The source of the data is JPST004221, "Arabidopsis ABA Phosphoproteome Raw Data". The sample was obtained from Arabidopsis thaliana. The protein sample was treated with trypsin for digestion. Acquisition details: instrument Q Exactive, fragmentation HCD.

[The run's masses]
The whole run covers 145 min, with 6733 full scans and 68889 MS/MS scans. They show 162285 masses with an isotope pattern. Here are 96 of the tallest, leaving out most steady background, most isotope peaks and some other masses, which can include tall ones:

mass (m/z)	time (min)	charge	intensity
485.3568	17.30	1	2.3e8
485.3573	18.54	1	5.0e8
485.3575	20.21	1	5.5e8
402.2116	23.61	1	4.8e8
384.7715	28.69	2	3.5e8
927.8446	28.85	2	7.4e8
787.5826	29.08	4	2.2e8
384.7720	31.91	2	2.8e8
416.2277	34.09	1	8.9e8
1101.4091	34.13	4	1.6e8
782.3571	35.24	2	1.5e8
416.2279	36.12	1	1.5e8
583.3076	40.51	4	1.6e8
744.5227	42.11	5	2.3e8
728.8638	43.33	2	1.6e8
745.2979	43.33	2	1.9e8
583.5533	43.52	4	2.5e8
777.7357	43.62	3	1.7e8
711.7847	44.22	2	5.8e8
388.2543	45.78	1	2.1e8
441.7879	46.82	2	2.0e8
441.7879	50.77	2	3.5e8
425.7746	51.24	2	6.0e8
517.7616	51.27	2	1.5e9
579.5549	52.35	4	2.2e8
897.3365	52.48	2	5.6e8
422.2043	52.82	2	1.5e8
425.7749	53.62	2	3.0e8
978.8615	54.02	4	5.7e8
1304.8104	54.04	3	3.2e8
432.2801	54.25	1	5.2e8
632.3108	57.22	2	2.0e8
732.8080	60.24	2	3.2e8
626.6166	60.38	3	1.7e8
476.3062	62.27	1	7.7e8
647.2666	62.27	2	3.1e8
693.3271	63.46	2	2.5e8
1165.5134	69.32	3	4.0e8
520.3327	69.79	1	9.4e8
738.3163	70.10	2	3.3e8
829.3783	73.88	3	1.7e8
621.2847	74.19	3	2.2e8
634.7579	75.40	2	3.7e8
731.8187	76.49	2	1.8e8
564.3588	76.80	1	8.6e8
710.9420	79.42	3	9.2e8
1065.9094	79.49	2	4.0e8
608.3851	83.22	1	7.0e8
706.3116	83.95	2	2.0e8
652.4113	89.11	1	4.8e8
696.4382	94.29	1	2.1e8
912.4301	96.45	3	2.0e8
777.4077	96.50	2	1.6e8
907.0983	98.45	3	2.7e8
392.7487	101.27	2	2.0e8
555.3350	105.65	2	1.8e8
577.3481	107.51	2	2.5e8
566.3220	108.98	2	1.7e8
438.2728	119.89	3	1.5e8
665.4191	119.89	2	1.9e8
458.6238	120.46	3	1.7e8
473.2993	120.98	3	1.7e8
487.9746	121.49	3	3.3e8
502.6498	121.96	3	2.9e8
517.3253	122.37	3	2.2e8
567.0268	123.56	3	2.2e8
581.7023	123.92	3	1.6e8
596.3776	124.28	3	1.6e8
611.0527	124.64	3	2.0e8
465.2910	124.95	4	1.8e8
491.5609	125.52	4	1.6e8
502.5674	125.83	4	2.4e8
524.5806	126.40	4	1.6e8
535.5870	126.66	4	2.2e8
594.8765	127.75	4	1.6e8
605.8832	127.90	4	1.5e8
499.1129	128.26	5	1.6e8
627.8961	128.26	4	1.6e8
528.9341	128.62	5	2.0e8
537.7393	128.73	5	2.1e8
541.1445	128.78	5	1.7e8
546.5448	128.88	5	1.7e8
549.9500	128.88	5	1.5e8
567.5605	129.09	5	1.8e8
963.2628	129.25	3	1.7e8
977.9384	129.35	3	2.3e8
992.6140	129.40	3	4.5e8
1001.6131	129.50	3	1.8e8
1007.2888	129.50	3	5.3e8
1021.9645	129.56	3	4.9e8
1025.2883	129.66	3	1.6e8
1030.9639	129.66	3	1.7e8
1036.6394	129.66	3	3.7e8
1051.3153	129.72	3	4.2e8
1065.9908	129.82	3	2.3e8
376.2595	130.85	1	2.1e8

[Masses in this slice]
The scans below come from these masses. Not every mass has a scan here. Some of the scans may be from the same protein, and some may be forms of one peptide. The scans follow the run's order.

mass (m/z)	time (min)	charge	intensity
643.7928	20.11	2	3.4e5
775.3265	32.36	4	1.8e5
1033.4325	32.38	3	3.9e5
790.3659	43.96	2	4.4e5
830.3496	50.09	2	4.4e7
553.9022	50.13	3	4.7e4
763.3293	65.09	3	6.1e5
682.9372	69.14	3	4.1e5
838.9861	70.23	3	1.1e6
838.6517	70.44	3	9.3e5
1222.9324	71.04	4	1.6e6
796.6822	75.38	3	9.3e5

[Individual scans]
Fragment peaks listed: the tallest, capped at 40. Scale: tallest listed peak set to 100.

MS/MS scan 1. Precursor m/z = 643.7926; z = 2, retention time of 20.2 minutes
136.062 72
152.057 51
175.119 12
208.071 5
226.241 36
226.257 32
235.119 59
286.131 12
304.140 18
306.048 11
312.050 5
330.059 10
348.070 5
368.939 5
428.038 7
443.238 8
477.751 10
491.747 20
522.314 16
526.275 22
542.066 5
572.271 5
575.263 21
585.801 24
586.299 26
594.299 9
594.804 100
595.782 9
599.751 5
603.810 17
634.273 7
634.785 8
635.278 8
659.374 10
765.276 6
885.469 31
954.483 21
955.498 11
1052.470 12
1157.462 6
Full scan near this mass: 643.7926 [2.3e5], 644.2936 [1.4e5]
Annotated peaks: 175.119 -> y1 +R; 522.314 -> y4 +PLH; 659.374 -> y5 +H; 885.469 -> y7 +PE; 443.238 -> y7++; 1052.470 -> y8 +S(+79.97); 575.263 -> y9++ +P; 235.119 -> b2 +HP; 765.276 -> b6; 954.483 -> y8-H3PO4; 477.751 -> y8-H3PO4++; 526.275 -> y9-H3PO4++; 304.140 -> b3-H3PO4; 594.804 -> precursor-H3PO4++; 634.785 -> precursor-H2O++; 635.278 -> precursor-NH3++
Putative peptide: HPS(+79.97)PEHPLHR
Certainty: near certain

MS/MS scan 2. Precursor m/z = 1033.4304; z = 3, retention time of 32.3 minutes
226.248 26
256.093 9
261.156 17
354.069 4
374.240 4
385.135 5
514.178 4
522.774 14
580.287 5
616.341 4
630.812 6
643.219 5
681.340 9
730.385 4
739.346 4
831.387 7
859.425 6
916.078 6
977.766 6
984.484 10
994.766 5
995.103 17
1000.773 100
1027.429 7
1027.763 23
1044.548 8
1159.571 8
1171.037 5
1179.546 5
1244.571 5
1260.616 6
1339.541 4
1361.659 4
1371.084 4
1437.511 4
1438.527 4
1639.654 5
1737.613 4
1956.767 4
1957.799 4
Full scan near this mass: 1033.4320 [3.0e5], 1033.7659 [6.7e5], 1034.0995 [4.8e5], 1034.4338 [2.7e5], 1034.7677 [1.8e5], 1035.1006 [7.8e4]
Annotated peaks: 261.156 -> y2 +NK; 374.240 -> y3 +L; 616.341 -> y5 +NQ; 730.385 -> y6 +N; 859.425 -> y7 +E; 1044.548 -> y9 +GK; 522.774 -> y9++; 1159.571 -> y10 +N(+0.98); 580.287 -> y10++; 1260.616 -> y11 +T; 630.812 -> y11++; 1361.659 -> y12 +T; 681.340 -> y12++; 831.387 -> y15++ +NAD; 1179.546 -> y21++; 977.766 -> y26+++; 354.069 -> b3 +S(+79.97)GE; 1437.511 -> b12; 1737.613 -> b15 +NAD; 1171.037 -> y21-NH3++; 256.093 -> b3-H3PO4; 385.135 -> b4-H3PO4; 514.178 -> b5-H3PO4; 643.219 -> b6-H3PO4; 1339.541 -> b12-H3PO4; 1639.654 -> b15-H3PO4; 1956.767 -> b18-H3PO4; 1000.773 -> precursor-H3PO4+++; 1027.429 -> precursor-H2O+++; 1027.763 -> precursor-NH3+++; 1438.527 -> b12 M+1
Putative peptide: S(+79.97)GEEEEPRDVNDNADTTN(+0.98)GKENNQLNK
Certainty: very likely

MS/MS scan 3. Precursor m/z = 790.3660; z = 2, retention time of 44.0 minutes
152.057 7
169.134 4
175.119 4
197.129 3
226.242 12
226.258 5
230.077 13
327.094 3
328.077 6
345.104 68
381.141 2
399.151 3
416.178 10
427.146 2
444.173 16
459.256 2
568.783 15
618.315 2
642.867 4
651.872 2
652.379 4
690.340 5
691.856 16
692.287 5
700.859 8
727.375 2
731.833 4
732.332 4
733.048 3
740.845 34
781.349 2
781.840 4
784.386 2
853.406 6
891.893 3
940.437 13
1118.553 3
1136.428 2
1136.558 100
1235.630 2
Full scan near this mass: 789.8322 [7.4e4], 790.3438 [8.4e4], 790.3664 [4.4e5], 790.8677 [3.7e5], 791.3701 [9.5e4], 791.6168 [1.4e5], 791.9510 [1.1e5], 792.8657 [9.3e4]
Annotated peaks: 459.256 -> y5; 690.340 -> y8 +SGS; 853.406 -> y9 +Y; 940.437 -> y10 +S; 1136.558 -> y12 +PV; 568.783 -> y12++; 1235.630 -> y13 +V; 618.315 -> y13++; 230.077 -> b2 +DN; 345.104 -> b3 +D; 444.173 -> b4 +V; 1118.553 -> y12-H2O; 327.094 -> b3-H2O; 328.077 -> b3-NH3; 427.146 -> b4-NH3; 416.178 -> a4; 169.134 -> internal VP-CO; 197.129 -> internal VP
Putative peptide: DNDVPVSYSGSGGPTK
Certainty: very likely

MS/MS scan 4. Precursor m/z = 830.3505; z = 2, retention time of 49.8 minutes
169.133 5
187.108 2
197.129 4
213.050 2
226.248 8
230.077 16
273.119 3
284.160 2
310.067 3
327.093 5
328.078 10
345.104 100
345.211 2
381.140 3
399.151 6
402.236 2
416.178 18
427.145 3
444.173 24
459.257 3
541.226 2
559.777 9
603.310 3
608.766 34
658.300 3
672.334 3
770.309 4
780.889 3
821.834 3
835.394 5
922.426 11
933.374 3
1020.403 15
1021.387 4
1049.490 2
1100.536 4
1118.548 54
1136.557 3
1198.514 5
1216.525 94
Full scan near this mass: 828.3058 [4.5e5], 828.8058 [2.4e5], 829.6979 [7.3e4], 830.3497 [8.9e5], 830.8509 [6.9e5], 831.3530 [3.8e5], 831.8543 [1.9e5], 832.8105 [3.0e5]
Compared with scan 3, this peptide measures about 79.97 Da heavier. Shared peaks include that scan's b2, b3, b4 and y5. Moved by the same mass, divided by the ion's charge: scan 3's y8 to 770.309, y9 to 933.374, y10 to 1020.403, y12 to 1216.525, y12++ to 608.766.
Annotated peaks: 345.211 -> y3 +PTK; 402.236 -> y4 +G; 459.257 -> y5 +G; 603.310 -> y7 +GS; 770.309 -> y8 +S(+79.97); 933.374 -> y9 +Y; 1020.403 -> y10 +S; 1216.525 -> y12 +PV; 608.766 -> y12++; 658.300 -> y13++ +V; 230.077 -> b2 +DN; 345.104 -> b3 +D; 444.173 -> b4 +V; 541.226 -> b5 +P; 672.334 -> y8-H3PO4; 835.394 -> y9-H3PO4; 922.426 -> y10-H3PO4; 1118.548 -> y12-H3PO4; 1198.514 -> y12-H2O; 559.777 -> y12-H3PO4++; 213.050 -> b2-NH3; 327.093 -> b3-H2O; 328.078 -> b3-NH3; 427.145 -> b4-NH3; 416.178 -> a4; 821.834 -> precursor-NH3++; 169.133 -> internal VP-CO; 187.108 -> internal VS; 197.129 -> internal VP; 284.160 -> internal PVS
Putative peptide: DNDVPVSYS(+79.97)GSGGPTK
Certainty: very likely

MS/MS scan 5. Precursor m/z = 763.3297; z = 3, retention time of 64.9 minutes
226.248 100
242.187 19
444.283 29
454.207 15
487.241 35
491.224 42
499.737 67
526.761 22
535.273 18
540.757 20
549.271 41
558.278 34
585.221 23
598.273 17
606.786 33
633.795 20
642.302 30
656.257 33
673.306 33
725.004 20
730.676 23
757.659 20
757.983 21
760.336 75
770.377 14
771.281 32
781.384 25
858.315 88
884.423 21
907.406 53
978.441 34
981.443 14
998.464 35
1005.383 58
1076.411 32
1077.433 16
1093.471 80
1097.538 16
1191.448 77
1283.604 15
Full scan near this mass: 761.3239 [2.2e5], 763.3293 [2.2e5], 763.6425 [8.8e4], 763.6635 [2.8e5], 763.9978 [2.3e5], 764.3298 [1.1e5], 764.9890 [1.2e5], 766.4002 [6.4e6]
Annotated peaks: 585.221 -> y4; 656.257 -> y5 +A; 771.281 -> y6 +D; 858.315 -> y7 +S; 1005.383 -> y8 +F; 1076.411 -> y9 +A; 1191.448 -> y10 +D; 242.187 -> b2 +LK; 770.377 -> b7; 884.423 -> b8 +N; 998.464 -> b9 +N; 499.737 -> b9++; 1097.538 -> b10 +V; 549.271 -> b10++; 606.786 -> b11++ +D; 1283.604 -> b12 +A; 642.302 -> b12++; 487.241 -> y4-H3PO4; 558.278 -> y5-H3PO4; 673.306 -> y6-H3PO4; 760.336 -> y7-H3PO4; 907.406 -> y8-H3PO4; 454.207 -> y8-H3PO4++; 978.441 -> y9-H3PO4; 1093.471 -> y10-H3PO4; 981.443 -> b9-NH3; 491.224 -> b9-NH3++; 540.757 -> b10-NH3++; 598.273 -> b11-NH3++; 633.795 -> b12-NH3++; 730.676 -> precursor-H3PO4+++; 757.659 -> precursor-NH3+++
Putative peptide: LKADNNNNNVDAFSDAGWS(+79.97)R
Certainty: near certain

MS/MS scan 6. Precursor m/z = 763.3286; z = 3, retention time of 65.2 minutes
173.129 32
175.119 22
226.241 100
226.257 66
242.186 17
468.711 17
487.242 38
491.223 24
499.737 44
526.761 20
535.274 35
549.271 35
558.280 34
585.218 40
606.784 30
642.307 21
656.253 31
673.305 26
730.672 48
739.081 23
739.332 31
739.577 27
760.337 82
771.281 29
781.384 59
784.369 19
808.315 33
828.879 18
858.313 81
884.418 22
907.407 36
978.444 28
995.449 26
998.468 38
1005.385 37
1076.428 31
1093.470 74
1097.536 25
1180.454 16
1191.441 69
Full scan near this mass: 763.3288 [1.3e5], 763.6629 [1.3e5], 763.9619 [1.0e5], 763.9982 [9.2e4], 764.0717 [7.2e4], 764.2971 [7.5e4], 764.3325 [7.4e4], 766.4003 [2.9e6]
Same precursor as scan 5 and at about the same time. Shared peaks include scan 5's b12++, y4, y5, y6, y7, y8, y9 and y10.
Annotated peaks: 175.119 -> y1 +R; 585.218 -> y4 +GWS(+79.97); 656.253 -> y5 +A; 771.281 -> y6 +D; 858.313 -> y7 +S; 1005.385 -> y8 +F; 1076.428 -> y9 +A; 1191.441 -> y10 +D; 242.186 -> b2 +LK; 884.418 -> b8; 998.468 -> b9 +N; 499.737 -> b9++; 1097.536 -> b10 +V; 549.271 -> b10++; 606.784 -> b11++ +D; 642.307 -> b12++ +A; 487.242 -> y4-H3PO4; 558.280 -> y5-H3PO4; 673.305 -> y6-H3PO4; 760.337 -> y7-H3PO4; 907.407 -> y8-H3PO4; 978.444 -> y9-H3PO4; 1093.470 -> y10-H3PO4; 808.315 -> y14-NH3++; 491.223 -> b9-NH3++; 730.672 -> precursor-H3PO4+++
Putative peptide: LKADNNNNNVDAFSDAGWS(+79.97)R
Certainty: near certain

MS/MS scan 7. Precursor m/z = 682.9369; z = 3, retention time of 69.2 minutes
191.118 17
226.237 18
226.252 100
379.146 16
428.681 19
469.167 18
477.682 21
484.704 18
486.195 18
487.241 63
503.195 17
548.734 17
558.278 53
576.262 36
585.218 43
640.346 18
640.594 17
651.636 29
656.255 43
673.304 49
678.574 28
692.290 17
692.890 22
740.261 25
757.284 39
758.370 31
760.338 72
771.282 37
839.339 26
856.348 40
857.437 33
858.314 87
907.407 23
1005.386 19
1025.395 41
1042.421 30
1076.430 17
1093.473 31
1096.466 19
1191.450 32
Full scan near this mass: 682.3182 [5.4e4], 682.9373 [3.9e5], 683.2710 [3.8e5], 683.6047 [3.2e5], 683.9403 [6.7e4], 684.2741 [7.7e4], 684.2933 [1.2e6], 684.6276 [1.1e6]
Relative to scan 6, this peptide measures about 241.18 Da lighter. Recurring here: scan 6's y4, y5, y6, y7, y8, y9 and y10. Moved by the same mass: that scan's b9 to 757.284 (b7 here), b10 to 856.348 (b8 here).
Annotated peaks: 585.218 -> y4; 656.255 -> y5 +A; 771.282 -> y6 +D; 858.314 -> y7 +S; 1005.386 -> y8 +F; 503.195 -> y8++; 1076.430 -> y9 +A; 1191.450 -> y10 +D; 757.284 -> b7; 856.348 -> b8 +V; 1042.421 -> b10 +DA; 487.241 -> y4-H3PO4; 558.278 -> y5-H3PO4; 673.304 -> y6-H3PO4; 760.338 -> y7-H3PO4; 907.407 -> y8-H3PO4; 1093.473 -> y10-H3PO4; 740.261 -> b7-NH3; 839.339 -> b8-NH3; 1025.395 -> b10-NH3
Putative peptide: ADNNNNNVDAFSDAGWS(+79.97)R
Certainty: very likely

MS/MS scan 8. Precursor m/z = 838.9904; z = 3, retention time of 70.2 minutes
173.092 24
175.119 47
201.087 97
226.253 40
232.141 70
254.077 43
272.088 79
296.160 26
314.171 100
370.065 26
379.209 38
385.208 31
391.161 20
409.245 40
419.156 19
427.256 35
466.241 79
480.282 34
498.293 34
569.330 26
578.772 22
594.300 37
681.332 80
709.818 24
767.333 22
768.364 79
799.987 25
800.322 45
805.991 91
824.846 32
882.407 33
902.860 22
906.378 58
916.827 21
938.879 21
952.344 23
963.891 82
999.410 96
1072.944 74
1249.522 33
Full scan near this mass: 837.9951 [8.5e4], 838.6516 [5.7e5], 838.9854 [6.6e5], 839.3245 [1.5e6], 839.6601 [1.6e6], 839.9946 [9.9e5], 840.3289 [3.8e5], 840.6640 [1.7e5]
Annotated peaks: 175.119 -> y1 +R; 578.772 -> y9++; 709.818 -> y11++ +FD; 767.333 -> y12++ +D; 824.846 -> y13++ +D; 906.378 -> y14++ +Y; 963.891 -> y15++ +D; 999.410 -> y16++ +A; 1072.944 -> y17++ +F; 370.065 -> b3 +S(+79.97)SD; 272.088 -> b3-H3PO4; 419.156 -> b4-H3PO4; 805.991 -> precursor-H3PO4+++
Putative peptide: S(+79.97)SDFADYDDFDEHRDESLDR selected as M+1
Certainty: toss-up
Next best: SS(+79.97)DFADYDDFDEHRDESLDR selected as M+1 (toss-up)
These differ only in where the modification sits.

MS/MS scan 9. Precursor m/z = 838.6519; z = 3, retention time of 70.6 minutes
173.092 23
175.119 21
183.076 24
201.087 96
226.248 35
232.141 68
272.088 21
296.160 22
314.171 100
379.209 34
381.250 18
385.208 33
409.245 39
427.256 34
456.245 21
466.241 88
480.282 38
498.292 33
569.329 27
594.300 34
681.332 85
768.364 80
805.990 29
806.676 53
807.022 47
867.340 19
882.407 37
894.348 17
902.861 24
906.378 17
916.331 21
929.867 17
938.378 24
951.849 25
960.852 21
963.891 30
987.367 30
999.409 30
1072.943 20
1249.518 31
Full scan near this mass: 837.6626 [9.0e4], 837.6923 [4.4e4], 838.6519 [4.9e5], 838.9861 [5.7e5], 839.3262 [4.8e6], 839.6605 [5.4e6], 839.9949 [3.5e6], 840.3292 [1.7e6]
Annotated peaks: 175.119 -> y1 +R; 906.378 -> y14++; 963.891 -> y15++ +D; 999.409 -> y16++ +A; 1072.943 -> y17++ +F; 272.088 -> b3-H3PO4; 805.990 -> precursor-H3PO4+++
Putative peptide: S(+79.97)SDFADYDDFDEHRDESLDR
Certainty: toss-up
Next best: SS(+79.97)DFADYDDFDEHRDESLDR (long shot)
These differ only in where the modification sits.

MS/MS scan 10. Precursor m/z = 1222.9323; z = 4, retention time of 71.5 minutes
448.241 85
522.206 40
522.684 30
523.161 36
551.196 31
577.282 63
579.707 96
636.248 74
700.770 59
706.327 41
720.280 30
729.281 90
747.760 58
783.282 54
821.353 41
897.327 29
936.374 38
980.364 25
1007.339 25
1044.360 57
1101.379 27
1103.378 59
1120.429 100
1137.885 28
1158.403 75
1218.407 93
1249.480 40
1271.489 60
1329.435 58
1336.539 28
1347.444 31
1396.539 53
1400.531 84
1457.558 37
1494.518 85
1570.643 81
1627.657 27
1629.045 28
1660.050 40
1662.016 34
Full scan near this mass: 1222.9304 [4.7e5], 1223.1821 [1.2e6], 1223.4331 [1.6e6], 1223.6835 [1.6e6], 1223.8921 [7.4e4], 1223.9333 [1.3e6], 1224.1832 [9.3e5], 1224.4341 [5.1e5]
Annotated peaks: 1457.558 -> y12; 729.281 -> y12++; 1570.643 -> y13 +L; 1103.378 -> b8; 1347.444 -> b10 +ED; 720.280 -> y12-H2O++; 1329.435 -> b10-H2O
Putative peptide: GDEEY(+79.97)KWDEDNAEYEEEEEEEEEEDSLSAS(+79.97)EEDSDEPRR selected as M+2
Certainty: long shot
Next best: GDEEY(+79.97)KWDEDN(+0.98)AEYEEEEEEEEEEDSLSASEEDS(+79.97)DEPRR selected as M+1 (long shot); GDEEY(+79.97)KWDEDNAEYEEEEEEEEEEDSLSASEEDS(+79.97)DEPRR selected as M+2 (long shot); GDEEY(+79.97)KWDEDNAEYEEEEEEEEEEDSLS(+79.97)ASEEDSDEPRR selected as M+2 (long shot)

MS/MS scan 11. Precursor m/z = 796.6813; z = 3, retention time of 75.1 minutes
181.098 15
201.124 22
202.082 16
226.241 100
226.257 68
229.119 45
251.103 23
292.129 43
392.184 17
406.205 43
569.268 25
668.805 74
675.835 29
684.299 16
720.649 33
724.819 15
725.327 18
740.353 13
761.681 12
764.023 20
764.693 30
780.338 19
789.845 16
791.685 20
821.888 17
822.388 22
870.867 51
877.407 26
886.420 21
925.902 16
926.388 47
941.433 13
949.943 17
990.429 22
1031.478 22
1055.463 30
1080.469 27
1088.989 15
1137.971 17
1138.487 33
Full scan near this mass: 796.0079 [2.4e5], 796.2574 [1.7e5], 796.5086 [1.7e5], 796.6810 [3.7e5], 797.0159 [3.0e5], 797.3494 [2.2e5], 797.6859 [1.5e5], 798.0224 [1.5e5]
Annotated peaks: 569.268 -> y5; 724.819 -> y13++; 870.867 -> y15++ +YE; 1080.469 -> y18++ +YQQ; 720.649 -> y18+++; 1137.971 -> y19++ +D; 229.119 -> b2 +ID; 392.184 -> b3 +Y; 675.835 -> y13-H3PO4++; 740.353 -> y14-H3PO4++; 780.338 -> y14-H2O++; 821.888 -> y15-H3PO4++; 925.902 -> y16-H2O++; 926.388 -> y16-NH3++; 949.943 -> y17-H3PO4++; 990.429 -> y17-NH3++; 1031.478 -> y18-H3PO4++; 1088.989 -> y19-H3PO4++; 201.124 -> a2; 764.023 -> precursor-H3PO4+++; 292.129 -> internal YQ; 725.327 -> y13++ M+1; 822.388 -> y15-H3PO4++ M+1
Putative peptide: IDYQQYEFSDSDKEAT(+79.97)GLAK
Certainty: likely
Next best: IDYQQYEFS(+79.97)DSDKEATGLAK (long shot); IDYQQYEFSDS(+79.97)DKEATGLAK (long shot)
These differ only in where the modification sits.

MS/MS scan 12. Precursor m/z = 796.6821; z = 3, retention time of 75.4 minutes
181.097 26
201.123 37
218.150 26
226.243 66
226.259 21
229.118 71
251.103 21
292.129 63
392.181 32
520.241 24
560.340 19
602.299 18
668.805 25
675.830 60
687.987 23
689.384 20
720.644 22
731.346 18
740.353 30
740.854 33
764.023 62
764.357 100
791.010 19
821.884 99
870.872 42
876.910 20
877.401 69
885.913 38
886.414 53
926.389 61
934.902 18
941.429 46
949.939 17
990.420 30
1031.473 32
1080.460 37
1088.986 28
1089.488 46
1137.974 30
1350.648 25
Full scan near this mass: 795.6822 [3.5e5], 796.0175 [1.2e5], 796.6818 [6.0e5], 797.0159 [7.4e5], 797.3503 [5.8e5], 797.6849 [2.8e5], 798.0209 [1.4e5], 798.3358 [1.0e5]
Annotated peaks: 218.150 -> y2 +AK; 560.340 -> y6; 689.384 -> y7 +E; 870.872 -> y15++; 934.902 -> y16++ +Q; 1080.460 -> y18++ +YQ; 720.644 -> y18+++; 1137.974 -> y19++ +D; 229.118 -> b2 +ID; 392.181 -> b3 +Y; 520.241 -> b4 +Q; 602.299 -> y12-H3PO4++; 1350.648 -> y13-H3PO4; 675.830 -> y13-H3PO4++; 740.353 -> y14-H3PO4++; 821.884 -> y15-H3PO4++; 885.913 -> y16-H3PO4++; 926.389 -> y16-NH3++; 949.939 -> y17-H3PO4++; 990.420 -> y17-NH3++; 1031.473 -> y18-H3PO4++; 1088.986 -> y19-H3PO4++; 201.123 -> a2; 764.023 -> precursor-H3PO4+++; 791.010 -> precursor-NH3+++; 292.129 -> internal YQ; 740.854 -> y14-H3PO4++ M+1; 764.357 -> precursor-H3PO4+++ M+1; 886.414 -> y16-H3PO4++ M+1; 1089.488 -> y19-H3PO4++ M+1
Putative peptide: IDYQQYEFS(+79.97)DSDKEATGLAK
Certainty: toss-up
Next best: IDYQQYEFSDS(+79.97)DKEATGLAK (toss-up)
These differ only in where the modification sits.

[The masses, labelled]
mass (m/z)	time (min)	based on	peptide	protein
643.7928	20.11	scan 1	HPS(+79.97)PEHPLHR	DDR4
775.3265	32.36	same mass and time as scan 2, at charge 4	S(+79.97)GEEEEPRDVNDNADTTN(+0.98)GKENNQLNK	DDR4
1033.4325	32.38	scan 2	S(+79.97)GEEEEPRDVNDNADTTN(+0.98)GKENNQLNK	DDR4
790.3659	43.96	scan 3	DNDVPVSYSGSGGPTK	At1g05150
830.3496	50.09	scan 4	DNDVPVSYS(+79.97)GSGGPTK	At1g05150
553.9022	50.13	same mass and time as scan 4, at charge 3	DNDVPVSYS(+79.97)GSGGPTK	At1g05150
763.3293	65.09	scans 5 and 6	LKADNNNNNVDAFSDAGWS(+79.97)R	At1g05150
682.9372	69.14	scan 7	ADNNNNNVDAFSDAGWS(+79.97)R	At1g05150
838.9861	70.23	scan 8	S(+79.97)SDFADYDDFDEHRDESLDR selected as M+1 (site uncertain)	DDR4
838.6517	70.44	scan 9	S(+79.97)SDFADYDDFDEHRDESLDR (site uncertain)	DDR4
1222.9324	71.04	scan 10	GDEEY(+79.97)KWDEDNAEYEEEEEEEEEEDSLSAS(+79.97)EEDSDEPRR selected as M+2 (only a guess)	DDR4, if the peptide is right
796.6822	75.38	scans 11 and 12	IDYQQYEFSDSDKEAT(+79.97)GLAK (site uncertain)	DDR4

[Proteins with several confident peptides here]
- Scans 1, 2, 8, 9, 11 and 12: 4 peptides of DDT domain-containing protein DDR4 (DDR4, F4IDY7). These scans cover residues 430-439, 471-490, 620-639 and 676-702 of its 750 residues. Scan 10 may belong here too.
- Scans 3, 4, 5, 6 and 7: 3 peptides of Uncharacterized TPR repeat-containing protein At1g05150 (At1g05150, O23052). These scans cover residues 169-188 and 559-574 of its 808 residues.